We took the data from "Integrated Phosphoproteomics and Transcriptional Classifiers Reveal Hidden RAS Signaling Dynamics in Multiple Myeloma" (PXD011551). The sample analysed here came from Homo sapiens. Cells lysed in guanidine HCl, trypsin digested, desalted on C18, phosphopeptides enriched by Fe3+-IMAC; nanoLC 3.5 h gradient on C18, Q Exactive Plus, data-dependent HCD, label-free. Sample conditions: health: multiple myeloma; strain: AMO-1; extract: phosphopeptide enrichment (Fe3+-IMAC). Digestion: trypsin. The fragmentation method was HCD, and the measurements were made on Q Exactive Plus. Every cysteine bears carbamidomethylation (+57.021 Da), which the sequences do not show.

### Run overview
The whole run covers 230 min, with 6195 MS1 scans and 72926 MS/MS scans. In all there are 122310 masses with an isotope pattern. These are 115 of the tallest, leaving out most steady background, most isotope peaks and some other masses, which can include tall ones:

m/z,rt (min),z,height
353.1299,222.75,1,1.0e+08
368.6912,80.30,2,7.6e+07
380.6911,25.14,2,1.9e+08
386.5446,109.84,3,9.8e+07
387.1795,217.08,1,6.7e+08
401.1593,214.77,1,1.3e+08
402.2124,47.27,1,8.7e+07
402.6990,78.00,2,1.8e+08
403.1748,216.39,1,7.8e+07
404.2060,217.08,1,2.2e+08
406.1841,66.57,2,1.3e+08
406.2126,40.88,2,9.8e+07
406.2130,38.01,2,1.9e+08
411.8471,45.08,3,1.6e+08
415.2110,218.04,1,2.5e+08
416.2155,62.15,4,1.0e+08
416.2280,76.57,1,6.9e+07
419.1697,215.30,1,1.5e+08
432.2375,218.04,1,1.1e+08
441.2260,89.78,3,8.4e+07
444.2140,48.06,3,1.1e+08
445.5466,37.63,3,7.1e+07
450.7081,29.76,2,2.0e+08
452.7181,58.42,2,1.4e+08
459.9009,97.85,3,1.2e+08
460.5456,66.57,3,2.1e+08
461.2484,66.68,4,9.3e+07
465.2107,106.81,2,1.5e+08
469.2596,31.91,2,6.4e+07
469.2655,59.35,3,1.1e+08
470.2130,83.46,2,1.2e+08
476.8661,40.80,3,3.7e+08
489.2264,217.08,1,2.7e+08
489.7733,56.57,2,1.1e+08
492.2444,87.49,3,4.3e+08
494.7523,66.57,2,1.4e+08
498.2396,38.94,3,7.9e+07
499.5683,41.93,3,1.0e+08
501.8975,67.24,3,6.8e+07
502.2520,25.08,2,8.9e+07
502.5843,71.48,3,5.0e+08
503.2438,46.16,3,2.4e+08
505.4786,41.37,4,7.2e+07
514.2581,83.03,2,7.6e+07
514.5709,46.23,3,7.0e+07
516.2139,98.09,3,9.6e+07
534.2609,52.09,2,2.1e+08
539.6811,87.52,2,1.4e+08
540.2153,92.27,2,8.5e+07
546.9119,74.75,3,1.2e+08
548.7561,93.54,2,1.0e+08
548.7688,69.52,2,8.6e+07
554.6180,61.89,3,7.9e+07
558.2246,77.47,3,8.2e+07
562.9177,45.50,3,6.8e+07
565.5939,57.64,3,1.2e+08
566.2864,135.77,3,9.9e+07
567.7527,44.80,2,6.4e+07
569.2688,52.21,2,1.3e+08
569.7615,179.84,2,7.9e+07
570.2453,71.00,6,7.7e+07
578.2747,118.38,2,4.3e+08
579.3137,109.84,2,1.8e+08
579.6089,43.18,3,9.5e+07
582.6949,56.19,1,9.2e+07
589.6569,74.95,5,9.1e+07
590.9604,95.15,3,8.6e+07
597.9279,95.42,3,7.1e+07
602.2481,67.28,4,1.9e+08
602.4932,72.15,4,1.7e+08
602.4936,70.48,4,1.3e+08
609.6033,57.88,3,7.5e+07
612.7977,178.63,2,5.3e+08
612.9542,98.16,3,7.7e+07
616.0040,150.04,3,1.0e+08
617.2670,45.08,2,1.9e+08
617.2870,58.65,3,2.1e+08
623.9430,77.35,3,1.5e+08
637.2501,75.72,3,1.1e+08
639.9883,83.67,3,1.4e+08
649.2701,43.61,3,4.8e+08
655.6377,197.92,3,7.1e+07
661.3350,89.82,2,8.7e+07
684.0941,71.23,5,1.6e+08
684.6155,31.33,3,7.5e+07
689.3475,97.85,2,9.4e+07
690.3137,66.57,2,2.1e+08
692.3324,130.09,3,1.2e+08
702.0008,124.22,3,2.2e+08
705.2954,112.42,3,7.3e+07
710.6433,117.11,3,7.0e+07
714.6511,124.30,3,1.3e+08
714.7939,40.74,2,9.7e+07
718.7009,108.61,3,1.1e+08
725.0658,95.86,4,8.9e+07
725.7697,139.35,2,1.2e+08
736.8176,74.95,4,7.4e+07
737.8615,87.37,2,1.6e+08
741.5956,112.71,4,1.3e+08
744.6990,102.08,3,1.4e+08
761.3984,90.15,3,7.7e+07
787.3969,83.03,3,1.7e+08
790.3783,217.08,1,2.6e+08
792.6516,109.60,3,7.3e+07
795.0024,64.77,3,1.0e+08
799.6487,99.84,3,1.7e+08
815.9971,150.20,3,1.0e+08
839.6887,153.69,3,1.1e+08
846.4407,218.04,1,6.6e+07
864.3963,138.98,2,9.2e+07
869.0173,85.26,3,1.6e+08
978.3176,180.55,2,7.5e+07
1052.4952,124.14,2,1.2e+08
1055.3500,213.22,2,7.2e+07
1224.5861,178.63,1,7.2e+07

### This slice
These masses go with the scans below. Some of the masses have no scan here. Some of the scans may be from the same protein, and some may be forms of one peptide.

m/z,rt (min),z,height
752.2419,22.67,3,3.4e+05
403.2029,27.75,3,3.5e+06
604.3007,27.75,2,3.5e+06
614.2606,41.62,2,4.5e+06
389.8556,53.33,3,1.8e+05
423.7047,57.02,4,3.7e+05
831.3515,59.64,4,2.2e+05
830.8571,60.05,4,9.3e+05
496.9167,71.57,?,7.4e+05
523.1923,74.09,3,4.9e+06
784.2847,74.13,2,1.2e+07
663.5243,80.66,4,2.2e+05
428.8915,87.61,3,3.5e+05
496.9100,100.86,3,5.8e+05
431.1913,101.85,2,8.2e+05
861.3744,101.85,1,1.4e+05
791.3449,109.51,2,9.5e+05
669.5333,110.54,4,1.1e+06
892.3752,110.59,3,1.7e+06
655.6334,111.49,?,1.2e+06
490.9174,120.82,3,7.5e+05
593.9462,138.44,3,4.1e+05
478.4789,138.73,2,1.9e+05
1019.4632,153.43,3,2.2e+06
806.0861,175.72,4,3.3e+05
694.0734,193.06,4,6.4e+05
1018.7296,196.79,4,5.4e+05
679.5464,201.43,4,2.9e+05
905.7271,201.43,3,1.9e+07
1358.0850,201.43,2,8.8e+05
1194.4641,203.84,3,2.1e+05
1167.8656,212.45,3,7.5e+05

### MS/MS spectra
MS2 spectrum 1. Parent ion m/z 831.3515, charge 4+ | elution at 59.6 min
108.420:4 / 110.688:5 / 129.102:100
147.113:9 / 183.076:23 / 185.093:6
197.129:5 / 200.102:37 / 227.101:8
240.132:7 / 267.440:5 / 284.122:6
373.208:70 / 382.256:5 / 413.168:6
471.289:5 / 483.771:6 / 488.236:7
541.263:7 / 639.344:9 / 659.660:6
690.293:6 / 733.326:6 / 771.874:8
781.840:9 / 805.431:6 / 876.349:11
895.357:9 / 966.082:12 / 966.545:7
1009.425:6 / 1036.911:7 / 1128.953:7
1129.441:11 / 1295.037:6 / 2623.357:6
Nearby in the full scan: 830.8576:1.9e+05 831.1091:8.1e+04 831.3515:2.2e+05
Assigned peaks: 147.113 = y1 +K; 373.208 = y3 +PE; 488.236 = y4 +D; 690.293 = y6 +SD; 876.349 = y8 +GE; 200.102 = b2 +AQ; 483.771 = b9^2+; 129.102 = y1-18; 1129.441 = y22-98^2+; 183.076 = b2-17; 197.129 = int(PV); 227.101 = int(PE); 284.122 = int(PAD); 413.168 = int(PADE); 541.263 = int(PADEK); 639.344 = int(PVKEGQ)
Peptide call: AQKPVKEGQPS(ph)PADEKGN(deam)DSDGEGESDDPEK isolated at M+1
Posterior probability: 0.30
Other contenders: AQKPVKEGQPSPADEKGNDS(ph)DGEGESDDPEK isolated at M+2 (0.20); AQKPVKEGQPS(ph)PADEKGNDSDGEGESDDPEK isolated at M+2 (0.05)
From: Vacuolar protein sorting-associated protein 4B (VPS4B, O75351), if the peptide is right

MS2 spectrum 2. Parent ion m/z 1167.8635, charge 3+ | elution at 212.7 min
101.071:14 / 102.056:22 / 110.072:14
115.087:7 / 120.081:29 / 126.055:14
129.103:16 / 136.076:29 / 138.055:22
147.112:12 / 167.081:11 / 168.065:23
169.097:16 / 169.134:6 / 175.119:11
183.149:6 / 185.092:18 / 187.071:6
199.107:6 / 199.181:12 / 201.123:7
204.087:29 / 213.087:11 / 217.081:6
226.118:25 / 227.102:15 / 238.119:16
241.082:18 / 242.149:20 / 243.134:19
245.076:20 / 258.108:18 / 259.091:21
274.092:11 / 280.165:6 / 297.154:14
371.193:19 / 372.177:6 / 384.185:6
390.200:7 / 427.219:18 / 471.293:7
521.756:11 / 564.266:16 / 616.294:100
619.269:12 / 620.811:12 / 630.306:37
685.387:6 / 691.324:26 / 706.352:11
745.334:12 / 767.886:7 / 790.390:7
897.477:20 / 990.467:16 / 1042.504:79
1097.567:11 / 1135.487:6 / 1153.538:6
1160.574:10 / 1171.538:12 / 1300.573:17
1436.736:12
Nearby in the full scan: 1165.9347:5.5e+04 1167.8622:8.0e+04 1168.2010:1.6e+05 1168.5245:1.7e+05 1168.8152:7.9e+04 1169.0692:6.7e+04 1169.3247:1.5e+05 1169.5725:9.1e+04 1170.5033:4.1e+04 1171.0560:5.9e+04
Assigned peaks: 147.112 = y1 +K; 390.200 = y3 +NE; 616.294 = y5 +PE; 745.334 = y6 +E; 1042.504 = y9 +PSL; 521.756 = y9^2+; 1171.538 = y10 +E; 129.103 = y1-18; 1153.538 = y10-18; 213.087 = b2-98; 102.056 = a1; 371.193 = int(LQE); 372.177 = int(EIE); 427.219 = int(EPSL); 101.071 = immonium Q; 120.081 = immonium F
Peptide call: ET(ph)INNLDTSSSDFTILQEIEEPSLEPENEK
Posterior probability: 0.35
Other contenders: ETINNLDTS(ph)SSDFTILQEIEEPSLEPENEK (0.15); ETINNLDT(ph)SSSDFTILQEIEEPSLEPENEK (0.10); ETINNLDTSS(ph)SDFTILQEIEEPSLEPENEK (0.10)
Positional isomers that this scan does not fully resolve.
From: Scaffold attachment factor B1 (SAFB, Q15424), if the peptide is right

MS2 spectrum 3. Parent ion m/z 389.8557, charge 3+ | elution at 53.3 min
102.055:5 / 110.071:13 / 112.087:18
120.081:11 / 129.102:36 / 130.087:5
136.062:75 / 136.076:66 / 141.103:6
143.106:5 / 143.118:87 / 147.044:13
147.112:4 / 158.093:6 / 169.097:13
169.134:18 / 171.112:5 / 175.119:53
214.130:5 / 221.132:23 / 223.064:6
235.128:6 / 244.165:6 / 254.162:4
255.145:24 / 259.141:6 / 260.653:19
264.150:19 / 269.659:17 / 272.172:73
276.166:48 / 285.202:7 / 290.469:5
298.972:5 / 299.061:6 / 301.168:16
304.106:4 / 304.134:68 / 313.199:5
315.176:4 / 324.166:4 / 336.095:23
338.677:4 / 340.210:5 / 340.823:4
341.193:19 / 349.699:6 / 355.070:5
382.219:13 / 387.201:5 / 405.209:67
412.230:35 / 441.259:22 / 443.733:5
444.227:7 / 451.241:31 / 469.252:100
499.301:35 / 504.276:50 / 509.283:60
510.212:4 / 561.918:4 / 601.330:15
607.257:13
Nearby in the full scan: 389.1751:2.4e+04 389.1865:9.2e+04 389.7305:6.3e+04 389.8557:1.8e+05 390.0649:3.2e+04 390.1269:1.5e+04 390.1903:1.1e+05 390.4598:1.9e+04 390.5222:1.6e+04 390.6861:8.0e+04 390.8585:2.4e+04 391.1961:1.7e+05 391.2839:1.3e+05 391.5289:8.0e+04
Assigned peaks: 175.119 = y1 +R; 276.166 = y2 +T; 405.209 = y3 +E; 504.276 = y4 +V; 601.330 = y5 +P; 301.168 = y5^2+; 214.130 = b2 +RG; 313.199 = b3 +V; 158.093 = y1-17; 259.141 = y2-17; 387.201 = y3-18; 382.219 = b4-98; 469.252 = b5-98; 235.128 = b5-98^2+; 285.202 = a3; 102.055 = immonium E; 112.087 = immonium R-17
Peptide call: RGVS(ph)SPVETR
Posterior probability: 0.60
Other contenders: RGVSS(ph)PVETR (0.40)
Positional isomers that this scan does not fully resolve.
From: Protein bicaudal D homolog 1 (BICD1, Q96G01)

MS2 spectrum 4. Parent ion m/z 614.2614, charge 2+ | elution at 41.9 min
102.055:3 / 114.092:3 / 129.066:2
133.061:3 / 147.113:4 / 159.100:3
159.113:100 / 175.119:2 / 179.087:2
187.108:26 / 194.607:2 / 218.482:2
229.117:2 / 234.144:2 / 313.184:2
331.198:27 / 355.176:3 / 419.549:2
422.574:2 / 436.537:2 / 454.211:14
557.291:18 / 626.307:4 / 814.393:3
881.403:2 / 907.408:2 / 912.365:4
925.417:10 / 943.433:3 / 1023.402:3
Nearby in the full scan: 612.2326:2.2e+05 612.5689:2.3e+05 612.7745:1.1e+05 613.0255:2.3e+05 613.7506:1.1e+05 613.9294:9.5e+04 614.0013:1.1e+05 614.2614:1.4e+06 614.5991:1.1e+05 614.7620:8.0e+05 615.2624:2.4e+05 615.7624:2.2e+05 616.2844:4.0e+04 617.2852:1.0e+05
Assigned peaks: 147.113 = y1 +K; 234.144 = y2 +S; 331.198 = y3 +P; 557.291 = y5 +PE; 912.365 = y8 +STS(ph); 187.108 = b2 +SV; 313.184 = y3-18; 626.307 = y6-98; 814.393 = y8-98; 943.433 = y9-98; 1023.402 = y9-18; 159.113 = a2; 229.117 = int(VE); 102.055 = immonium E
Peptide call: SVESTS(ph)PEPSK
Posterior probability: 0.85
Other contenders: SVES(ph)TSPEPSK (0.10)
Positional isomers that this scan does not fully resolve.
From: Protein SON (SON, P18583)

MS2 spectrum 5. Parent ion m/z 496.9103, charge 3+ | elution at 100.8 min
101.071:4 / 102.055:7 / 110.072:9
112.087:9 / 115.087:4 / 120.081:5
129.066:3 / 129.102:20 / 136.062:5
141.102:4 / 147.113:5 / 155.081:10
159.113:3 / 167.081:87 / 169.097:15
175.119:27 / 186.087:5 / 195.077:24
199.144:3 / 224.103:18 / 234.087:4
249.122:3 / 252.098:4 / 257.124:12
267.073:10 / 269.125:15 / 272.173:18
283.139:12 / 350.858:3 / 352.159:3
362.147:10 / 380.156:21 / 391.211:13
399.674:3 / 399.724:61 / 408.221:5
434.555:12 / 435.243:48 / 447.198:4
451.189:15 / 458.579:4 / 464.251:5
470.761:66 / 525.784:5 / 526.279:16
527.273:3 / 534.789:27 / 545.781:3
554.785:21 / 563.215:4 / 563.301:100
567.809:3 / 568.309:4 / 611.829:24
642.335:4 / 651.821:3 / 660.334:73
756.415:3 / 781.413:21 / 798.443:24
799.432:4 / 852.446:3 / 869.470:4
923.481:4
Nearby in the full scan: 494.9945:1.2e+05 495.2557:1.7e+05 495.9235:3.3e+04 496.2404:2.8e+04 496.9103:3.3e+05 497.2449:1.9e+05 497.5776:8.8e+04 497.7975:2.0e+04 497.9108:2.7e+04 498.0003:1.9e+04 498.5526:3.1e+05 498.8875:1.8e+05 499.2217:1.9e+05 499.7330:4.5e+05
Assigned peaks: 175.119 = y1 +R; 272.173 = y2 +P; 798.443 = y7; 399.724 = y7^2+; 869.470 = y8 +A; 435.243 = y8^2+; 470.761 = y9^2+ +A; 534.789 = y10^2+ +Q; 563.301 = y11^2+ +G; 611.829 = y12^2+ +P; 408.221 = y12^3+; 267.073 = b2 +VS(ph); 781.413 = y7-17; 391.211 = y7-17^2+; 852.446 = y8-17; 923.481 = y9-17; 526.279 = y10-17^2+; 554.785 = y11-17^2+; 169.097 = b2-98; 464.251 = precursor-98^3+; 155.081 = int(PG); 186.087 = int(GQ); 257.124 = int(GQA); 283.139 = int(PGQ); 527.273 = int(PAMAR); 101.071 = immonium Q; 112.087 = immonium R-17
Peptide call: VS(ph)PGQAAPAMARPR
Posterior probability: 0.99
Other contenders: none in contention
From: Tonsoku-like protein (TONSL, Q96HA7)

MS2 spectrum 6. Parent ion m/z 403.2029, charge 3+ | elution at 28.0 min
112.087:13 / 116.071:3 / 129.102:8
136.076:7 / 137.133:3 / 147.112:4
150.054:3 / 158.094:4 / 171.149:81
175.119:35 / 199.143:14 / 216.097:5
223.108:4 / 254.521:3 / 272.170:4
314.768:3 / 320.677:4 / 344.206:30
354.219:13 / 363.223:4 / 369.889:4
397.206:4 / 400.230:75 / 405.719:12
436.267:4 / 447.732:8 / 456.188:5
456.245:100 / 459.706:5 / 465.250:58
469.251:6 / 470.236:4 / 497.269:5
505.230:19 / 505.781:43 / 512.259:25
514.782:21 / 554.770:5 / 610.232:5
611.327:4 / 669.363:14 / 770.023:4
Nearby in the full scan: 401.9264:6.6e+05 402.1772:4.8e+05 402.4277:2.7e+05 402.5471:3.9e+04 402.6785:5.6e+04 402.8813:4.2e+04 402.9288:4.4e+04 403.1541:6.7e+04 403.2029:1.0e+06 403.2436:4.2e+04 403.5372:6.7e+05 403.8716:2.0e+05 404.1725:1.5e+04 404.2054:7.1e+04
Assigned peaks: 175.119 = y1 +R; 400.230 = y4 +PGA; 505.230 = y9^2+; 554.770 = y10^2+ +V; 199.143 = b2 +VV; 158.094 = y1-17; 469.251 = y5-98; 405.719 = y8-98^2+; 456.245 = y9-98^2+; 505.781 = y10-98^2+; 171.149 = a2; 397.206 = precursor-18^3+; 216.097 = int(TN); 112.087 = immonium R-17
Peptide call: VVTNARS(ph)PGAR
Posterior probability: 0.95
Other contenders: none in contention
From: Scaffold attachment factor B1 (SAFB, Q15424) (or a close relative)

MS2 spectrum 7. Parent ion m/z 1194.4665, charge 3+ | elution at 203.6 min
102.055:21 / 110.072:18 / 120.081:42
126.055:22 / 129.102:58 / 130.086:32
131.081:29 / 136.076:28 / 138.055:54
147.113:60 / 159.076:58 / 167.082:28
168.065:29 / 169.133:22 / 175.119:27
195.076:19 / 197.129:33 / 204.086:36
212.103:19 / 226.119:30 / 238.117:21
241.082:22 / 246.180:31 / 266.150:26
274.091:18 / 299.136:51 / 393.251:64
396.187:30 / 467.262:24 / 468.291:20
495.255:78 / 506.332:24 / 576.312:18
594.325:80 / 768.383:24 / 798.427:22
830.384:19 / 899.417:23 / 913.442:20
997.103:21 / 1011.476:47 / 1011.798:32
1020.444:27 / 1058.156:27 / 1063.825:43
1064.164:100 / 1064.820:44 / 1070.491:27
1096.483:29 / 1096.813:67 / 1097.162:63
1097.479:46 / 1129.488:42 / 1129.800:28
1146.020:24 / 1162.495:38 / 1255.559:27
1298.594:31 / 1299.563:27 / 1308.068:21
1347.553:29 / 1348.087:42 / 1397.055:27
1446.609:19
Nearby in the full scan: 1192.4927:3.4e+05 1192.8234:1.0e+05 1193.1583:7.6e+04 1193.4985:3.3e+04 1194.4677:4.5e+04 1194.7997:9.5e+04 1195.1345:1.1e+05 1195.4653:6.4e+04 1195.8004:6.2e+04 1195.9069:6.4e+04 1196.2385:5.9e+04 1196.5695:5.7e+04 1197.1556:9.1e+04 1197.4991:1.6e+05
Assigned peaks: 147.113 = y1 +K; 246.180 = y2 +V; 393.251 = y3 +F; 197.129 = y3^2+; 506.332 = y4 +I; 159.076 = b2 +SA; 129.102 = y1-18; 130.086 = y1-17; 1011.476 = y8-17; 212.103 = b3-18; 299.136 = b4-98; 396.187 = b5-98; 495.255 = b6-98; 594.325 = b7-98; 768.383 = b9-98; 899.417 = b10-98; 131.081 = a2; 102.055 = immonium E; 120.081 = immonium F; 136.076 = immonium Y
Peptide call: SAAS(ph)PVVSSMPERAS(ph)ES(ph)S(ph)SEEKDDYEIFVK
Posterior probability: 0.10
Other contenders: SAAS(ph)PVVSSMPERASES(ph)S(ph)S(ph)EEKDDYEIFVK (0.10); SAAS(ph)PVVSSMPERAS(ph)ES(ph)SS(ph)EEKDDYEIFVK (0.10); SAAS(ph)PVVSSMPERAS(ph)ESS(ph)S(ph)EEKDDYEIFVK (0.10)
Positional isomers that this scan does not fully resolve.
From: Protein SON (SON, P18583), if the peptide is right

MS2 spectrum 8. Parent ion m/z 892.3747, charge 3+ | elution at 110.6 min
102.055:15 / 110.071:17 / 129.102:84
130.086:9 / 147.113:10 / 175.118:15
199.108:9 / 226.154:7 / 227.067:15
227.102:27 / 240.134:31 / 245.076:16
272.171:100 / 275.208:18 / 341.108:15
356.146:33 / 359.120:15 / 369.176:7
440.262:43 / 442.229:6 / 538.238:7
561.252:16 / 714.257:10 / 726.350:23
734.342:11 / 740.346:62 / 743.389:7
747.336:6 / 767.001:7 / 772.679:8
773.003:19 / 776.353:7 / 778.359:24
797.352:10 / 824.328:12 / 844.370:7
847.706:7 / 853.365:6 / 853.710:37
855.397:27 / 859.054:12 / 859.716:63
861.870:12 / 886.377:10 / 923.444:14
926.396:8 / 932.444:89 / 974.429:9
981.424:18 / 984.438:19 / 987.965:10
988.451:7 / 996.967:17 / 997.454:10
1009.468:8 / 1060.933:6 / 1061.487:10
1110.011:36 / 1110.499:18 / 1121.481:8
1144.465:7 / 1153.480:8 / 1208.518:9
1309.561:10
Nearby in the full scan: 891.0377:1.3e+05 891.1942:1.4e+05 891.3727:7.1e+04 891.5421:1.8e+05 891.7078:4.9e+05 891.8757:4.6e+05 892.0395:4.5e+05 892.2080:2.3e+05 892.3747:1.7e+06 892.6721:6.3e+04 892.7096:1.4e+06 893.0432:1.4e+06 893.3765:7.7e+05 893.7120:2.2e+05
Assigned peaks: 175.118 = y1 +R; 272.171 = y2 +P; 538.238 = y4 +VS(ph); 824.328 = y8; 981.424 = y18^2+; 773.003 = y21^3+ +PEE; 245.076 = b2 +ED; 359.120 = b3 +N; 714.257 = b6 +PEE; 797.352 = b14^2+; 861.870 = b15^2+ +E; 926.396 = b16^2+ +E; 440.262 = y4-98; 726.350 = y8-98; 855.397 = y9-98; 984.438 = y10-98; 561.252 = y11-98^2+; 1208.518 = y12-98; 1309.561 = y13-98; 776.353 = y15-98^2+; 932.444 = y18-98^2+; 996.967 = y19-98^2+; 1061.487 = y20-98^2+; 1110.011 = y21-98^2+; 227.067 = b2-18; 341.108 = b3-18; 853.365 = b15-17^2+; 1060.933 = b20-17^2+; 1153.480 = b22-98^2+; 102.055 = a1; 859.716 = precursor-98^3+; 886.377 = precursor-18^3+; 199.108 = int(PE-28); 227.102 = int(PE); 356.146 = int(PEE); 442.229 = int(EPSK); 110.071 = immonium H
Peptide call: EDNPEEPSKEITSHEEGGGDVS(ph)PR
Posterior probability: 0.99
Other contenders: none in contention
From: Isoform 3 of Ligand-dependent corepressor (LCOR, Q96JN0-3)

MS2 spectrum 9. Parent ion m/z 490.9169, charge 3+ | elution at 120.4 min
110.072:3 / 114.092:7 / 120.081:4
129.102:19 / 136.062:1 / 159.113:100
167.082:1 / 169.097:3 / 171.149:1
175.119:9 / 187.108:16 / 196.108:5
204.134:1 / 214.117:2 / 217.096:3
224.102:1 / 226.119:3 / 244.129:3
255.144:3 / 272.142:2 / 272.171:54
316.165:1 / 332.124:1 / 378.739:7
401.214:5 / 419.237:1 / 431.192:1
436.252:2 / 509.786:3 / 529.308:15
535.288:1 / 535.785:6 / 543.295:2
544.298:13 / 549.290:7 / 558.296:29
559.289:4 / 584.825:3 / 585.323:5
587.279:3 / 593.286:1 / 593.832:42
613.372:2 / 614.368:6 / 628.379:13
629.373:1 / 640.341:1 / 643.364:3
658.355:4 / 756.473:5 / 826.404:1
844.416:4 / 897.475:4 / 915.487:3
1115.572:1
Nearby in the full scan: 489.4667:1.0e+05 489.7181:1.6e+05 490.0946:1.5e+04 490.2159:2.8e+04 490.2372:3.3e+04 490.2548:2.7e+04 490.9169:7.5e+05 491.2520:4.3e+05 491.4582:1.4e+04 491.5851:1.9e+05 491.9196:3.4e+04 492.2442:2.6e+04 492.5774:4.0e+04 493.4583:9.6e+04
Assigned peaks: 175.119 = y1 +R; 272.171 = y2 +P; 401.214 = y3 +E; 529.308 = y4 +K; 628.379 = y5 +V; 756.473 = y6 +K; 378.739 = y6^2+; 436.252 = y7^2+ +D; 509.786 = y8^2+ +F; 593.286 = y9^2+ +S(ph); 187.108 = b2 +SV; 255.144 = y2-17; 544.298 = y9-98^2+; 593.832 = y10-98^2+; 643.364 = y11-98^2+; 169.097 = b2-18; 159.113 = a2; 244.129 = int(DK); 120.081 = immonium F
Peptide call: SVVS(ph)FDKVKEPR
Posterior probability: 0.99
Other contenders: none in contention
From: Scaffold attachment factor B1 (SAFB, Q15424)

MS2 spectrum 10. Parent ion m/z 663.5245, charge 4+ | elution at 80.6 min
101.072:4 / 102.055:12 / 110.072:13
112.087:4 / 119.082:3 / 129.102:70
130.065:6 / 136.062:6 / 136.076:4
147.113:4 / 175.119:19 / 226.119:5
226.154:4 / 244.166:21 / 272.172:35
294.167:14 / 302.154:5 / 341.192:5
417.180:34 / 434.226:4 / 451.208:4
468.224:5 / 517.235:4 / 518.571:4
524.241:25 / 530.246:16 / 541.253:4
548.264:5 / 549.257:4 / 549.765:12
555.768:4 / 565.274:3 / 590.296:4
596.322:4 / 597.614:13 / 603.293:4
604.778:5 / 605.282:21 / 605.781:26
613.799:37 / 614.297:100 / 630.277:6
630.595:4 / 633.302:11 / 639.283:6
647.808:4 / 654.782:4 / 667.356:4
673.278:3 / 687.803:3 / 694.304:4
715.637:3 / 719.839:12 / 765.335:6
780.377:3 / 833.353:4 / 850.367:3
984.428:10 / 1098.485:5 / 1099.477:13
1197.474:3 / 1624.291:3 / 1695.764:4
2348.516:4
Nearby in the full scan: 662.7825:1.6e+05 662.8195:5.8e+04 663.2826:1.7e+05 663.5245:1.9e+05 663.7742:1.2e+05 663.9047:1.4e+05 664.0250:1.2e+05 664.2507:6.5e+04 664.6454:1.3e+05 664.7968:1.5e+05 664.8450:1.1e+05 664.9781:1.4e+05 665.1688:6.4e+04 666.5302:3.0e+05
Assigned peaks: 175.119 = y1 +R; 272.172 = y2 +P; 604.778 = y10^2+; 294.167 = b2 +RH; 603.293 = b5 +PPD; 302.154 = b5^2+; 833.353 = b7 +DD; 417.180 = b7^2+; 517.235 = b9^2+ +LS; 341.192 = y3-98; 549.257 = y4-18; 639.283 = y11-98^2+; 630.277 = b11-17^2+; 850.367 = b15-98^2+; 101.072 = immonium Q; 102.055 = immonium E; 110.072 = immonium H; 112.087 = immonium R-17
Peptide call: RHPPDDDLSQDS(ph)PEQEASKS(ph)PR
Posterior probability: 0.85
Other contenders: none in contention
From: Forkhead box protein J2 (FOXJ2, Q9P0K8)

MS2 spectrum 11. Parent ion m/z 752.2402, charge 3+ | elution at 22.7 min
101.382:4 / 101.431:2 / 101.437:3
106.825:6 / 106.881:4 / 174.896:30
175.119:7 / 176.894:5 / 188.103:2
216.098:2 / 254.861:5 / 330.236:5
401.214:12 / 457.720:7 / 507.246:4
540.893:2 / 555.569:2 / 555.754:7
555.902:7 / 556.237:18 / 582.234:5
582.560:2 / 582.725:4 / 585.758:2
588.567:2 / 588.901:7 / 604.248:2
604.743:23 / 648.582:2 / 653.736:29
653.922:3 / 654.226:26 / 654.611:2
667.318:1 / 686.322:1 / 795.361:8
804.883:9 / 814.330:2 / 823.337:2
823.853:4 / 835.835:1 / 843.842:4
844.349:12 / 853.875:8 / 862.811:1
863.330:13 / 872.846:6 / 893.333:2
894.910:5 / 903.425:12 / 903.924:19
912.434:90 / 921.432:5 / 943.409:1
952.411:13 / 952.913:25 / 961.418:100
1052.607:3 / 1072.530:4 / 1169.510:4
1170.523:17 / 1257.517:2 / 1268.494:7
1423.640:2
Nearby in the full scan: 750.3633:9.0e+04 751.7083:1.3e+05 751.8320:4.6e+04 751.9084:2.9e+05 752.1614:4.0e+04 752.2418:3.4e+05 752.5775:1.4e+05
Assigned peaks: no ion series assigned
Peptide call: no reliable match

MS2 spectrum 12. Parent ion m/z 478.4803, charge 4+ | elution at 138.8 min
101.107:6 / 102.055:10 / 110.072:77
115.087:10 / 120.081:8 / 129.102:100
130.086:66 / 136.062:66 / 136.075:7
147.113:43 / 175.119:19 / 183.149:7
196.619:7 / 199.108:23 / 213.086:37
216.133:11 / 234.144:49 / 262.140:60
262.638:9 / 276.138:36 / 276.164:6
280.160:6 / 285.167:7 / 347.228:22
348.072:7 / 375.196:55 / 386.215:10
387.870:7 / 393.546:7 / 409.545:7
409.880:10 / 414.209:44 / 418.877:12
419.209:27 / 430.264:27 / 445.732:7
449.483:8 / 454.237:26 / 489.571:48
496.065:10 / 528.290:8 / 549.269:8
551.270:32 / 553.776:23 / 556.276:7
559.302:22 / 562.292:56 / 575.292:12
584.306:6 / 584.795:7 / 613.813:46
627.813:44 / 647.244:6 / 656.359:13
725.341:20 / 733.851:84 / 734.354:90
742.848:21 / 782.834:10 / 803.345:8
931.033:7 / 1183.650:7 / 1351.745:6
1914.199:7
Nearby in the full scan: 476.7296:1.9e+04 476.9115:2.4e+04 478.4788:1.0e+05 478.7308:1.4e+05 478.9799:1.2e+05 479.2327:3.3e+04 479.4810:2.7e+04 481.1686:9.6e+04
Assigned peaks: 147.113 = y1 +K; 234.144 = y2 +S; 347.228 = y3 +L; 559.302 = y5 +PD; 280.160 = y5^2+; 285.167 = b2 +RQ; 414.209 = b3 +E; 551.270 = b4 +H; 276.138 = b4^2+; 725.341 = b11^2+; 782.834 = b12^2+ +D; 129.102 = y1-18; 130.086 = y1-17; 216.133 = y2-18; 575.292 = y10-98^2+; 562.292 = b9-98^2+; 627.813 = b10-98^2+; 733.851 = b12-98^2+; 386.215 = a3; 213.086 = int(PD); 101.107 = immonium K; 102.055 = immonium E; 110.072 = immonium H; 120.081 = immonium F; 734.354 = b12-98^2+ M+1
Peptide call: RQEHLS(ph)RFSMPDLSK
Posterior probability: 0.50
Other contenders: RQEHLSRFS(ph)MPDLSK (0.45)
Positional isomers that this scan does not fully resolve.
From: Prickle-like protein 2 (PRICKLE2, Q7Z3G6)

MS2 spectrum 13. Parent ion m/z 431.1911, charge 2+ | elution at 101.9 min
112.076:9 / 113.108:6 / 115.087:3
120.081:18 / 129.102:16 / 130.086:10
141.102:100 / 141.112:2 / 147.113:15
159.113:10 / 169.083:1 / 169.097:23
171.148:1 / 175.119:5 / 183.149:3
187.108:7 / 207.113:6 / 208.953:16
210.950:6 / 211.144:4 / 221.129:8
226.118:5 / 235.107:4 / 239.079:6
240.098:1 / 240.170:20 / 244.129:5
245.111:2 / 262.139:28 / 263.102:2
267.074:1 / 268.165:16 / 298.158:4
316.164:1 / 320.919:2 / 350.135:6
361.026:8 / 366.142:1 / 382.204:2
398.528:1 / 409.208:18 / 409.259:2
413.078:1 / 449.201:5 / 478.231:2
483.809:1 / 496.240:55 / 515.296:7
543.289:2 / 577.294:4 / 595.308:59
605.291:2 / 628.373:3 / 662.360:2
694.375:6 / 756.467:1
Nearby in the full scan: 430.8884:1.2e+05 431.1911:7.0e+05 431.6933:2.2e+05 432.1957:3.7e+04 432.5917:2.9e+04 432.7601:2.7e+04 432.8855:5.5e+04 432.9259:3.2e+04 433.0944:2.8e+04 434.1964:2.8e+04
Assigned peaks: 147.113 = y1 +K; 262.139 = y2 +D; 409.208 = y3 +F; 496.240 = y4 +S; 595.308 = y5 +V; 298.158 = y5^2+; 694.375 = y6 +V; 267.074 = b2 +S(ph)V; 366.142 = b3 +V; 129.102 = y1-18; 130.086 = y1-17; 244.129 = y2-18; 245.111 = y2-17; 478.231 = y4-18; 577.294 = y5-18; 169.097 = b2-98; 268.165 = b3-98; 239.079 = a2; 382.204 = precursor-98^2+; 159.113 = int(VS-28); 187.108 = int(VS); 207.113 = int(SF-28); 235.107 = int(SF); 263.102 = int(FD); 350.135 = int(SFD); 449.201 = int(VSFD); 120.081 = immonium F
Peptide call: S(ph)VVSFDK
Posterior probability: 0.99
Other contenders: none in contention
From: Scaffold attachment factor B1 (SAFB, Q15424)

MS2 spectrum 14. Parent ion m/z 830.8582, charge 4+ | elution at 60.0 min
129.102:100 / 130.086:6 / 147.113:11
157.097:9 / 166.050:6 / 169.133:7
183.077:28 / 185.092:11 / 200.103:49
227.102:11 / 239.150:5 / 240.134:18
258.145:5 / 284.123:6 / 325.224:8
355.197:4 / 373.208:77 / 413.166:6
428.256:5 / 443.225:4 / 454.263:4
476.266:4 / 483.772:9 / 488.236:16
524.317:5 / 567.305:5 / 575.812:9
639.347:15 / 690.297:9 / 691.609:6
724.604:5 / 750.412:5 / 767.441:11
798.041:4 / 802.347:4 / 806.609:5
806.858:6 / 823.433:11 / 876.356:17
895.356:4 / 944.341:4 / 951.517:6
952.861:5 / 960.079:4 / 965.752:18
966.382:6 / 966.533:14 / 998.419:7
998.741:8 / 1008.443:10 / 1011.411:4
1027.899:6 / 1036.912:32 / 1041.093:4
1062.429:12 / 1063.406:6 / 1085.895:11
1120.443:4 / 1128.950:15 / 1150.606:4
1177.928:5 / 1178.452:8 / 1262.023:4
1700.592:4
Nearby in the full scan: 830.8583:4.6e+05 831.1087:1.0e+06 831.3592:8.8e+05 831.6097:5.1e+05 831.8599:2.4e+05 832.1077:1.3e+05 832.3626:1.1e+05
Assigned peaks: 147.113 = y1 +K; 373.208 = y3 +PE; 488.236 = y4 +D; 690.297 = y6 +SD; 876.356 = y8 +GE; 1062.429 = y10 +GE; 944.341 = y17^2+; 1085.895 = y20^2+ +PAD; 1177.928 = y22^2+ +PS; 998.419 = y28^3+; 1041.093 = y29^3+ +K; 200.103 = b2 +AQ; 524.317 = b5 +KPV; 966.533 = b9; 483.772 = b9^2+; 355.197 = b10^3+ +P; 1150.606 = b11 +S; 575.812 = b11^2+; 129.102 = y1-18; 130.086 = y1-17; 258.145 = y2-18; 895.356 = y17-98^2+; 952.861 = y18-98^2+; 1036.912 = y20-98^2+; 1128.950 = y22-98^2+; 183.077 = b2-17; 567.305 = b11-17^2+; 157.097 = int(PS-28); 185.092 = int(PS); 227.102 = int(PE); 284.123 = int(PAD); 325.224 = int(KPV); 413.166 = int(PADE); 443.225 = int(KEGQ); 454.263 = int(PVKE); 639.347 = int(PVKEGQ)
Peptide call: AQKPVKEGQPSPADEKGNDS(ph)DGEGESDDPEK
Posterior probability: 0.90
Other contenders: none in contention
From: Vacuolar protein sorting-associated protein 4B (VPS4B, O75351)

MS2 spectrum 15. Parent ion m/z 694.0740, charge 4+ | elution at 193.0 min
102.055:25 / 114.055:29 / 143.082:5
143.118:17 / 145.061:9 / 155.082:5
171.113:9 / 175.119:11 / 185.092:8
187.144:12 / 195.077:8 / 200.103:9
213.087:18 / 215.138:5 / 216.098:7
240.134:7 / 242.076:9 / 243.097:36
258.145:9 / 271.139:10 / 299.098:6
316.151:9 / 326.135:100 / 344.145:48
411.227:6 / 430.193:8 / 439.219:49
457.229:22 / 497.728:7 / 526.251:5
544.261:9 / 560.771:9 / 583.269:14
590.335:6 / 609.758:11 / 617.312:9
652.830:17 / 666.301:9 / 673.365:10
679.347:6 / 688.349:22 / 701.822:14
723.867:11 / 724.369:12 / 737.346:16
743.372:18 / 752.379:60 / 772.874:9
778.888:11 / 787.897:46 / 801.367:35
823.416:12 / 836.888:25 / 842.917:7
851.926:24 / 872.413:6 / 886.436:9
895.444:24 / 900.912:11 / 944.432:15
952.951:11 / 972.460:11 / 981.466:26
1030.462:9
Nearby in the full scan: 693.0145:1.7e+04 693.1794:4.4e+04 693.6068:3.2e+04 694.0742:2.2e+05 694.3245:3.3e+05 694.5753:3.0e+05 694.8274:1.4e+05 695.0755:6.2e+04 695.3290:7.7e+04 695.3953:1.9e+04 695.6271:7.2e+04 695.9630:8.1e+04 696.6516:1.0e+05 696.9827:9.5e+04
Assigned peaks: 175.119 = y1 +R; 590.335 = y5; 609.758 = y11^2+; 666.301 = y12^2+ +L; 701.822 = y13^2+ +A; 737.346 = y14^2+ +A; 801.367 = y16^2+ +GA; 836.888 = y17^2+ +A; 872.413 = y18^2+ +A; 900.912 = y19^2+ +G; 944.432 = y20^2+ +S; 114.055 = b1 +(ac)-A; 243.097 = b2 +E; 344.145 = b3 +T; 457.229 = b4 +L; 544.261 = b5 +S; 1030.462 = b11; 560.771 = y11-98^2+; 617.312 = y12-98^2+; 652.830 = y13-98^2+; 688.349 = y14-98^2+; 723.867 = y15-98^2+; 752.379 = y16-98^2+; 787.897 = y17-98^2+; 823.416 = y18-98^2+; 851.926 = y19-98^2+; 895.444 = y20-98^2+; 952.951 = y21-98^2+; 981.466 = y22-98^2+; 326.135 = b3-18; 439.219 = b4-18; 526.251 = b5-18; 583.269 = b6-18; 316.151 = a3; 143.082 = int(AA); 143.118 = int(GL-28); 145.061 = int(SG); 171.113 = int(GL); 187.144 = int(TL-28); 200.103 = int(GAA); 215.138 = int(TL); 216.098 = int(SGA); 240.134 = int(LSG-18); 258.145 = int(LSG); 271.139 = int(AAGA); 102.055 = immonium E; 724.369 = y15-98^2+ M+1
Peptide call: (ac)-AETLSGLGDSGAAGAAALSS(ph)ASSETGTRR
Posterior probability: 0.35
Other contenders: (ac)-AETLSGLGDSGAAGAAALS(ph)SASSETGTRR (0.20); (ac)-AETLSGLGDSGAAGAAALSSAS(ph)SETGTRR (0.20); (ac)-AETLSGLGDSGAAGAAALSSASS(ph)ETGTRR (0.15)
Positional isomers that this scan does not fully resolve.
From: Scaffold attachment factor B1 (SAFB, Q15424)

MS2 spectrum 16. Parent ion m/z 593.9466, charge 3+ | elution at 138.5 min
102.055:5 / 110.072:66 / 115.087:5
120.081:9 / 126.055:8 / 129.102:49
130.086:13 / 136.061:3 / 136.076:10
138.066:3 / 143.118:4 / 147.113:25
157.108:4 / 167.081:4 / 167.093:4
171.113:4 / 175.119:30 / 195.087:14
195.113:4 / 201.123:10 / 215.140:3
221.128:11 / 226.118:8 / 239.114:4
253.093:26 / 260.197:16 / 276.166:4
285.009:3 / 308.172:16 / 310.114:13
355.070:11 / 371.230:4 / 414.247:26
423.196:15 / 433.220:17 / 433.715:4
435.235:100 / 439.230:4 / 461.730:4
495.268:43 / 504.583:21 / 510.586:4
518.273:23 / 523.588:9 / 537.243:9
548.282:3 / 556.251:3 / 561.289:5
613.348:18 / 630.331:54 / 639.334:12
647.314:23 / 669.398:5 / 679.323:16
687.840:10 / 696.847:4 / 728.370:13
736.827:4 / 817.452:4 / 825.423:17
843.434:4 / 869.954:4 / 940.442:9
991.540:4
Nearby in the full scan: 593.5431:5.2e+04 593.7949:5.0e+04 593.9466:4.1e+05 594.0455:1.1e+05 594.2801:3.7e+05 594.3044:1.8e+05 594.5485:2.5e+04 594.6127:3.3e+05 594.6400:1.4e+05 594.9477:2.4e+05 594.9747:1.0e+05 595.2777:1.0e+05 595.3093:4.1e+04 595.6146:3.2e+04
Assigned peaks: 175.119 = y1 +R; 435.235 = y3 +PY; 647.314 = y5 +PD; 679.323 = y10^2+; 736.827 = y11^2+ +D; 537.243 = y12^3+ +H; 556.251 = y13^3+ +G; 171.113 = b2 +LG; 308.172 = b3 +H; 423.196 = b4 +D; 157.108 = y1-18; 843.434 = y7-98; 630.331 = y10-98^2+; 687.840 = y11-98^2+; 518.273 = b9-98^2+; 143.118 = a2; 561.289 = precursor-98^3+; 167.093 = int(GH-28); 195.087 = int(GH); 253.093 = int(HD); 310.114 = int(GHD); 110.072 = immonium H; 136.076 = immonium Y
Peptide call: LGHDPYRLT(ph)PDPYR
Posterior probability: 0.99
Other contenders: none in contention
From: Protein SON (SON, P18583)

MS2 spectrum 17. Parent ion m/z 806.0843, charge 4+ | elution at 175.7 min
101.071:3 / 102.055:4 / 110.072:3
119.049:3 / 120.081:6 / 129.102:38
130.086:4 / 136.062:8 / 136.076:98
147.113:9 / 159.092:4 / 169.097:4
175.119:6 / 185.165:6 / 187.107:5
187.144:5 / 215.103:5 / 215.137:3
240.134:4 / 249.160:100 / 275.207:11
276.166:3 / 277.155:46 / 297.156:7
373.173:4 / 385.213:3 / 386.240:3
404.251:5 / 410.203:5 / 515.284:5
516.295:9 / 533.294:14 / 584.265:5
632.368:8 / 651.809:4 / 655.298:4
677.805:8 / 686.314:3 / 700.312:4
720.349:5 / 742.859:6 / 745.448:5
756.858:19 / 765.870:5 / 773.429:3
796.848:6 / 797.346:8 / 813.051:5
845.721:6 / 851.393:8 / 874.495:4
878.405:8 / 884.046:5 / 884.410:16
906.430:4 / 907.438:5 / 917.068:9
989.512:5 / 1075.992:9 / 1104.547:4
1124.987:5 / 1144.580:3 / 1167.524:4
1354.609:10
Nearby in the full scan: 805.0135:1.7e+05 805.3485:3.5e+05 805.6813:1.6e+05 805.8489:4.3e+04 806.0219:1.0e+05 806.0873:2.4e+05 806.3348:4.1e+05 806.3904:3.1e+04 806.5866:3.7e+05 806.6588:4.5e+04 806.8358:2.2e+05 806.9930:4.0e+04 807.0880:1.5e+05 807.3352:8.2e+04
Assigned peaks: 147.113 = y1 +K; 275.207 = y2 +K; 404.251 = y3 +E; 533.294 = y4 +E; 632.368 = y5 +V; 745.448 = y6 +L; 874.495 = y7 +E; 989.512 = y8 +D; 1104.547 = y9 +D; 277.155 = b2 +YL; 129.102 = y1-18; 130.086 = y1-17; 386.240 = y3-18; 515.284 = y4-18; 651.809 = y11-98^2+; 249.160 = a2; 187.107 = int(VD-28); 215.103 = int(VD); 373.173 = int(VDGT); 102.055 = immonium E; 136.076 = immonium Y
Peptide call: YLVDGTKPNAGS(ph)EEIS(ph)S(ph)EDDELVEEKK
Posterior probability: 0.45
Other contenders: YLVDGT(ph)KPNAGSEEIS(ph)S(ph)EDDELVEEKK (0.25); YLVDGT(ph)KPNAGS(ph)EEISS(ph)EDDELVEEKK (0.20)
Positional isomers that this scan does not fully resolve.
From: Protein AATF (AATF, Q9NY61)

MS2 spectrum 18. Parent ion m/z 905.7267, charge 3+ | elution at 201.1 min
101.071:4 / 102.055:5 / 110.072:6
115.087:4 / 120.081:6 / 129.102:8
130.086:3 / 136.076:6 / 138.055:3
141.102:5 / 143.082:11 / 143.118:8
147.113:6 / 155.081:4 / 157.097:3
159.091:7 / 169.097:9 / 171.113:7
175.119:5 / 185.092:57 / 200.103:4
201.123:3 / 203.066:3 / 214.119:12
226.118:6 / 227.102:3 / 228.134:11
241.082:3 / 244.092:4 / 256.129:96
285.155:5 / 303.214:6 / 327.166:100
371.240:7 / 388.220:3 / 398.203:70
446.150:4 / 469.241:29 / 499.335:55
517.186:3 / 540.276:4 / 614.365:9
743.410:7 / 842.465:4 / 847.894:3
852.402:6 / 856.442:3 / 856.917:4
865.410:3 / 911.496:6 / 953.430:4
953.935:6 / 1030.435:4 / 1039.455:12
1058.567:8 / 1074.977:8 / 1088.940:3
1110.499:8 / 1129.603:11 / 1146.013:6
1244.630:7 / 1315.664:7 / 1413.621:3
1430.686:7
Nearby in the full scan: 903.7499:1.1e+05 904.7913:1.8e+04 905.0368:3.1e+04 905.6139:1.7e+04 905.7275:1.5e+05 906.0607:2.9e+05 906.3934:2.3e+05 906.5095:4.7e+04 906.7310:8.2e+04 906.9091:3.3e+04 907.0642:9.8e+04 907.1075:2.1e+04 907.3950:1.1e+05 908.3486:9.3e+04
Assigned peaks: 147.113 = y1 +K; 303.214 = y2 +R; 499.335 = y4 +PV; 614.365 = y5 +D; 743.410 = y6 +E; 842.465 = y7 +V; 185.092 = b2 +(ac)-AA; 256.129 = b3 +A; 327.166 = b4 +A; 398.203 = b5 +A; 469.241 = b6 +A; 540.276 = b7 +A; 129.102 = y1-18; 130.086 = y1-17; 911.496 = y8-98; 1058.567 = y9-98; 1129.603 = y10-98; 1244.630 = y11-98; 1315.664 = y12-98; 1430.686 = y13-98; 852.402 = y15-98^2+; 953.430 = y17-98^2+; 1039.455 = y19-98^2+; 1074.977 = y20-98^2+; 1110.499 = y21-98^2+; 1146.013 = y22-98^2+; 157.097 = a2; 228.134 = a3; 115.087 = int(AA-28); 143.082 = int(AA); 200.103 = int(AAG); 203.066 = int(DS); 214.119 = int(AAA); 244.092 = int(AGD); 285.155 = int(AAAA); 102.055 = immonium E; 120.081 = immonium F; 159.091 = immonium W; 953.935 = y17-98^2+ M+1
Peptide call: (ac)-AAAAAAAGDSDSWDADAFS(ph)VEDPVRK
Posterior probability: 0.99
Other contenders: none in contention
From: Eukaryotic translation initiation factor 3 subunit J (EIF3J, O75822)

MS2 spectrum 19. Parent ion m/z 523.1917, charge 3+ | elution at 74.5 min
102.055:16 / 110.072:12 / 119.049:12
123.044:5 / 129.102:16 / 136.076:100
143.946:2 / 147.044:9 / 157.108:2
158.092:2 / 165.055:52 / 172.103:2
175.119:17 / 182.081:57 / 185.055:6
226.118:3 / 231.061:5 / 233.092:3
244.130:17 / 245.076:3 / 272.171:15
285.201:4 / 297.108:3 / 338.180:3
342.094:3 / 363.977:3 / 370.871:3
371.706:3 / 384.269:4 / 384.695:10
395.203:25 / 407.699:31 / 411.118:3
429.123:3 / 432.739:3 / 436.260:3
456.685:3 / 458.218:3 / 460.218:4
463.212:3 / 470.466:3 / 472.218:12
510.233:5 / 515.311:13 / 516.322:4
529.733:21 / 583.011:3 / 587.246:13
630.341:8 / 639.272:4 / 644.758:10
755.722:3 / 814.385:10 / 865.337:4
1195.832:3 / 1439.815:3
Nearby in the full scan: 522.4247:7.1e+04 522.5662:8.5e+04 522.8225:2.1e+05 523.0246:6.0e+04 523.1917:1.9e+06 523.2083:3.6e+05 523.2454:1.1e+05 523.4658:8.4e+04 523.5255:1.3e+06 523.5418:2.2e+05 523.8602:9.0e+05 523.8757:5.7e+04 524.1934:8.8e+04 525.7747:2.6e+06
Assigned peaks: 182.081 = y1 +Y; 297.108 = y2 +D; 285.201 = b2 +RK; 384.269 = b3 +V; 515.311 = b4 +M; 630.341 = b5 +D; 456.685 = b7^2+ +S(ph)D; 814.385 = b7-98; 407.699 = b7-98^2+; 472.218 = b8-98^2+; 529.733 = b9-98^2+; 587.246 = b10-98^2+; 644.758 = b11-98^2+; 231.061 = int(DD); 245.076 = int(DE); 102.055 = immonium E; 136.076 = immonium Y
Peptide call: RKVMDS(ph)DEDDDY
Posterior probability: 0.99
Other contenders: none in contention
From: Programmed cell death protein 5 (PDCD5, O14737)

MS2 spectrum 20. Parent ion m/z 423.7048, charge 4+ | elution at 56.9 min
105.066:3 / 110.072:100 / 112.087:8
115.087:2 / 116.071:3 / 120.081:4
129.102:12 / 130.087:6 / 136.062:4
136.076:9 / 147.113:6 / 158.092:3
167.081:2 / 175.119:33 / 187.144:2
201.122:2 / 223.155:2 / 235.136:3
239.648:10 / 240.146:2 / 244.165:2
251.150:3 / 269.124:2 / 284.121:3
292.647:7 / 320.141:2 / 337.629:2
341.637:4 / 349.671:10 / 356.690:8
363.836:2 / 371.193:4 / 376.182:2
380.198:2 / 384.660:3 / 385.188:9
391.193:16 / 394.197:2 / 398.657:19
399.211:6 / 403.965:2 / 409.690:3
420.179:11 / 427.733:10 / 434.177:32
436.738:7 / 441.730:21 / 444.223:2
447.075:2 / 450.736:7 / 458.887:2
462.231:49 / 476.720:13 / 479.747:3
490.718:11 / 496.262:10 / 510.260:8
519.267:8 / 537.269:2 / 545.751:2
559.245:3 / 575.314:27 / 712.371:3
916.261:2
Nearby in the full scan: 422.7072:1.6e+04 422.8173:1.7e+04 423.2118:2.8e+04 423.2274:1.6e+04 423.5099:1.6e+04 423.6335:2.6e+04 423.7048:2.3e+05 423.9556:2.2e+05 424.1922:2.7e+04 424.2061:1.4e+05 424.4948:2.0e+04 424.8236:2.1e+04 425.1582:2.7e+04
Assigned peaks: 175.119 = y1 +R; 391.193 = y3 +SE; 462.231 = y4 +A; 575.314 = y5 +L; 712.371 = y6 +H; 356.690 = y6^2+; 284.121 = b4^2+; 341.637 = b5^2+ +D; 398.657 = b6^2+ +N; 434.177 = b7^2+ +A; 490.718 = b8^2+ +L; 559.245 = b9^2+ +H; 158.092 = y1-17; 444.223 = y4-18; 235.136 = b4-98^2+; 292.647 = b5-98^2+; 349.671 = b6-98^2+; 385.188 = b7-98^2+; 441.730 = b8-98^2+; 510.260 = b9-98^2+; 399.211 = precursor-98^4+; 223.155 = int(LH-28); 251.150 = int(LH); 110.072 = immonium H; 112.087 = immonium R-17
Peptide call: RSRS(ph)DNALHLASER
Posterior probability: 0.60
Other contenders: RS(ph)RSDNALHLASER (0.40)
Positional isomers that this scan does not fully resolve.
From: Prickle-like protein 2 (PRICKLE2, Q7Z3G6)

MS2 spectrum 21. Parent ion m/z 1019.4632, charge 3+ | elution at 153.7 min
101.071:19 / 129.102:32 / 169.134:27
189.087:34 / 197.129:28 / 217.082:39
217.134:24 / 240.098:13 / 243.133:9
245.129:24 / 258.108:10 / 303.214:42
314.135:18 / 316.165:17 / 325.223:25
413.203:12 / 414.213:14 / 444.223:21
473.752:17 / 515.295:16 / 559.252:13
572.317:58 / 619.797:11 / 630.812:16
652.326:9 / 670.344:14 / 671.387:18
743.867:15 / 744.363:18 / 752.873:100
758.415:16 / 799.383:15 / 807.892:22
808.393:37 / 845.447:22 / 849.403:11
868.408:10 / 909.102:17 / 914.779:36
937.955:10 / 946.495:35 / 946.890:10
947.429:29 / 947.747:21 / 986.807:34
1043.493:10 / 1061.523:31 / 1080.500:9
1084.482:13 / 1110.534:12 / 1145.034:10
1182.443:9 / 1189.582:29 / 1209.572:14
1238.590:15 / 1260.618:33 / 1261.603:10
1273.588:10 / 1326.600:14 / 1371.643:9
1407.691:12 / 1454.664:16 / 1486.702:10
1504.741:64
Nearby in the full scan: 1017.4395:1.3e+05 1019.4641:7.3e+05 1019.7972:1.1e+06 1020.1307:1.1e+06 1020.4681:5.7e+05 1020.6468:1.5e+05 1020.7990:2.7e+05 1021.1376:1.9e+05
Assigned peaks: 303.214 = y2 +RK; 515.295 = y4 +PD; 572.317 = y5 +G; 671.387 = y6 +V; 758.415 = y7 +S; 845.447 = y8 +S; 946.495 = y9 +T; 473.752 = y9^2+; 1061.523 = y10 +D; 1189.582 = y11 +Q; 1260.618 = y12 +A; 630.812 = y12^2+; 1407.691 = y13 +F; 1504.741 = y14 +P; 752.873 = y14^2+; 217.082 = b2 +SE; 314.135 = b3 +P; 413.203 = b4 +V; 670.344 = b6 +KE; 799.383 = b7 +E; 129.102 = y1-18; 743.867 = y14-18^2+; 744.363 = y14-17^2+; 807.892 = y15-18^2+; 808.393 = y15-17^2+; 1145.034 = y21-98^2+; 652.326 = b6-18; 868.408 = b8-98; 1084.482 = b10-98; 1326.600 = b12-98; 1454.664 = b13-98; 189.087 = a2; 986.807 = precursor-98^3+; 169.134 = int(PV-28); 197.129 = int(PV); 217.134 = int(PF-28); 240.098 = int(EQ-18); 243.133 = int(EL); 245.129 = int(PF); 258.108 = int(EQ); 316.165 = int(PFA); 325.223 = int(PVK); 444.223 = int(QPFA); 559.252 = int(PFAQD); 101.071 = immonium Q
Peptide call: SEPVKEES(ph)SELEQPFAQDTSSVGPDRK
Posterior probability: 0.70
Other contenders: SEPVKEESS(ph)ELEQPFAQDTSSVGPDRK (0.30)
Positional isomers that this scan does not fully resolve.
From: Scaffold attachment factor B1 (SAFB, Q15424) (or a close relative)

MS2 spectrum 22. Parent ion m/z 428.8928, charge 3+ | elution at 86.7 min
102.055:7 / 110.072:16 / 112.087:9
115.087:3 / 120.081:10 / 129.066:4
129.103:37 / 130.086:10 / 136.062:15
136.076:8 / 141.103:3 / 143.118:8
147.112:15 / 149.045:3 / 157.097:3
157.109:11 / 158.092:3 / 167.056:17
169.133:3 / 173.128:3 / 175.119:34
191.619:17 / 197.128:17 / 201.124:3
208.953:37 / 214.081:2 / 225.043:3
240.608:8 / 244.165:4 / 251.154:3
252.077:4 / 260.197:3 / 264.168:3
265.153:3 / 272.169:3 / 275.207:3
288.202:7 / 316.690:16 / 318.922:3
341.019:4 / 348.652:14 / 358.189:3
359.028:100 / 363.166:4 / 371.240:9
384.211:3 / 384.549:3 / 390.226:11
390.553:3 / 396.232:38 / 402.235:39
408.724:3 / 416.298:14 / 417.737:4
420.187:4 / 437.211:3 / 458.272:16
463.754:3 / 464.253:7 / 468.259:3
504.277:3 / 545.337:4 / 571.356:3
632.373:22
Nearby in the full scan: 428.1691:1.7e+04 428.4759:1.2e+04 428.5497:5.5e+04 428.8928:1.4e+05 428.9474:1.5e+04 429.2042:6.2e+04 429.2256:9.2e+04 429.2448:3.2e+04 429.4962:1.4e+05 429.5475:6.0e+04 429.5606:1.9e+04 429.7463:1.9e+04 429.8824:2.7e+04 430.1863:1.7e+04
Assigned peaks: 175.119 = y1 +R; 371.240 = y3 +PV; 458.272 = y4 +S; 571.356 = y5 +I; 157.109 = b2^2+ +RR; 240.608 = b3^2+ +S(ph); 158.092 = y1-17; 191.619 = b3-98^2+; 265.153 = b4-98^2+; 348.652 = b5-18^2+; 408.724 = b7-98^2+; 396.232 = precursor-98^3+; 112.087 = immonium R-17; 120.081 = immonium F
Peptide call: RRS(ph)FSISPVR
Posterior probability: 0.98
Other contenders: none in contention
From: Protein SON (SON, P18583)

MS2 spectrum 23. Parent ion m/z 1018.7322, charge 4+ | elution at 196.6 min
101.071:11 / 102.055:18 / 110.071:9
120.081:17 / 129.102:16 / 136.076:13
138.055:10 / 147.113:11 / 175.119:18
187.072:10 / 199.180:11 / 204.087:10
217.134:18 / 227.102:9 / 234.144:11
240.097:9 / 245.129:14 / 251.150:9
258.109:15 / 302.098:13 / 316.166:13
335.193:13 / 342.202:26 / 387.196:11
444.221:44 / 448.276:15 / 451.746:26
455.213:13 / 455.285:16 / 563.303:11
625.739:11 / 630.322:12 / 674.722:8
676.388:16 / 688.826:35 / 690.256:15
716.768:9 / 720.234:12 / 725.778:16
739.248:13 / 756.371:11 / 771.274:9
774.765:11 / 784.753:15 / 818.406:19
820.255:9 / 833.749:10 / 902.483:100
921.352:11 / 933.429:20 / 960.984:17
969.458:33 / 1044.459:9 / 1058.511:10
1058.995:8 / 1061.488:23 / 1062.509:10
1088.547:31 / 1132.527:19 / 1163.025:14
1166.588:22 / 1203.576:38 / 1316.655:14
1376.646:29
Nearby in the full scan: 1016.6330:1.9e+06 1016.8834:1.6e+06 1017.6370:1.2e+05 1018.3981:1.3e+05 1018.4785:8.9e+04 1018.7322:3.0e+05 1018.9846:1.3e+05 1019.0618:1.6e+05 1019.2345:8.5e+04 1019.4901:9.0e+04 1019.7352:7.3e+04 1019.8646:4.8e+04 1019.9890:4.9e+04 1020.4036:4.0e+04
Assigned peaks: 175.119 = y1 +R; 387.196 = y3 +PD; 444.221 = y4 +G; 630.322 = y6 +SV; 818.406 = y8 +TS; 933.429 = y9 +D; 1061.488 = y10 +Q; 1132.527 = y11 +A; 1376.646 = y13 +PF; 688.826 = y13^2+; 342.202 = b3 +ILD; 455.285 = b4 +I; 1163.025 = b20^2+; 1044.459 = y10-17; 563.303 = b10-18^2+; 199.180 = a2; 316.166 = int(PFA); 101.071 = immonium Q; 102.055 = immonium E; 120.081 = immonium F
Peptide call: ILDILGETCKS(ph)EPVKEESSELEQPFAQDTSSVGPDR isolated at M+1
Posterior probability: 0.30
Other contenders: ILDILGET(ph)CKSEPVKEESSELEQPFAQDTSSVGPDR isolated at M+1 (0.25); ILDILGETCKSEPVKEES(ph)SELEQPFAQDTSSVGPDR isolated at M+1 (0.20); ILDILGETCKSEPVKEESS(ph)ELEQPFAQDTSSVGPDR isolated at M+1 (0.15)
Positional isomers that this scan does not fully resolve.
From: Scaffold attachment factor B1 (SAFB, Q15424) (or a close relative)

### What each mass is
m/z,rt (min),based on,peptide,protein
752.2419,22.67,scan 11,unassigned,-
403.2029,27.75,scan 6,VVTNARS(ph)PGAR,SAFB (or a close relative)
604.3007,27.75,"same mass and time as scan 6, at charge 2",VVTNARS(ph)PGAR,SAFB (or a close relative)
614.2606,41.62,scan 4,SVESTS(ph)PEPSK (site uncertain),SON
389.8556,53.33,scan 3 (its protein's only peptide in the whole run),RGVS(ph)SPVETR (site uncertain),BICD1 (rests on one peptide)
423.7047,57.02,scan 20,RSRS(ph)DNALHLASER (site uncertain),PRICKLE2
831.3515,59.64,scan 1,AQKPVKEGQPS(ph)PADEKGN(deam)DSDGEGESDDPEK isolated at M+1 (only a guess),"VPS4B, if the peptide is right"
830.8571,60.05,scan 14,AQKPVKEGQPSPADEKGNDS(ph)DGEGESDDPEK,VPS4B
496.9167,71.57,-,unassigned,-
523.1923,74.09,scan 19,RKVMDS(ph)DEDDDY,PDCD5
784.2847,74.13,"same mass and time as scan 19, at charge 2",RKVMDS(ph)DEDDDY,PDCD5
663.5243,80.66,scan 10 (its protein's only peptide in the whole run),RHPPDDDLSQDS(ph)PEQEASKS(ph)PR,FOXJ2 (rests on one peptide)
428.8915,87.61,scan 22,RRS(ph)FSISPVR,SON
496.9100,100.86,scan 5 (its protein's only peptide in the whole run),VS(ph)PGQAAPAMARPR,TONSL (rests on one peptide)
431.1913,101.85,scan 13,S(ph)VVSFDK,SAFB
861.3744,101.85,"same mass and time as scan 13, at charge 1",S(ph)VVSFDK,SAFB
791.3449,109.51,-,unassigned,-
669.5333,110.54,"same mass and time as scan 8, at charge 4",EDNPEEPSKEITSHEEGGGDVS(ph)PR,LCOR
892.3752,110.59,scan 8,EDNPEEPSKEITSHEEGGGDVS(ph)PR,LCOR
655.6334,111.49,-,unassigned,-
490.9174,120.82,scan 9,SVVS(ph)FDKVKEPR,SAFB
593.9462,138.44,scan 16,LGHDPYRLT(ph)PDPYR,SON
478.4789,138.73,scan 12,RQEHLS(ph)RFSMPDLSK (site uncertain),PRICKLE2
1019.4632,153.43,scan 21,SEPVKEES(ph)SELEQPFAQDTSSVGPDRK (site uncertain),SAFB (or a close relative)
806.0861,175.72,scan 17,YLVDGTKPNAGS(ph)EEIS(ph)S(ph)EDDELVEEKK (site uncertain),AATF
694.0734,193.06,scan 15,(ac)-AETLSGLGDSGAAGAAALSS(ph)ASSETGTRR (site uncertain),SAFB
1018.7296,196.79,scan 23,ILDILGETCKS(ph)EPVKEESSELEQPFAQDTSSVGPDR isolated at M+1 (site uncertain),SAFB (or a close relative)
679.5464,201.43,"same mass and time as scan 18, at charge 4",(ac)-AAAAAAAGDSDSWDADAFS(ph)VEDPVRK,EIF3J
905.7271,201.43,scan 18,(ac)-AAAAAAAGDSDSWDADAFS(ph)VEDPVRK,EIF3J
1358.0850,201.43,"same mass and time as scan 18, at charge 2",(ac)-AAAAAAAGDSDSWDADAFS(ph)VEDPVRK,EIF3J
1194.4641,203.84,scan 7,SAAS(ph)PVVSSMPERAS(ph)ES(ph)S(ph)SEEKDDYEIFVK (only a guess),"SON, if the peptide is right"
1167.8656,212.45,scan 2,ET(ph)INNLDTSSSDFTILQEIEEPSLEPENEK (only a guess),"SAFB, if the peptide is right"

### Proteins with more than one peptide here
- Scans 4, 16 and 22: 3 peptides of Protein SON (SON, P18583). These scans cover residues 278-288, 951-964 and 2007-2016 of its 2426 residues. Scan 7 may belong here too.
- Scans 6, 9, 13, 15, 21 and 23: 6 peptides of Scaffold attachment factor B1 (SAFB, Q15424). These scans cover residues 2-30, 217-253, 437-447 and 601-612 of its 915 residues. 3 of the peptides could also come from a close relative. Scan 2 may belong here too.
- Scans 12 and 20: 2 peptides of Prickle-like protein 2 (PRICKLE2, Q7Z3G6). These scans cover residues 563-577 and 692-705 of its 844 residues.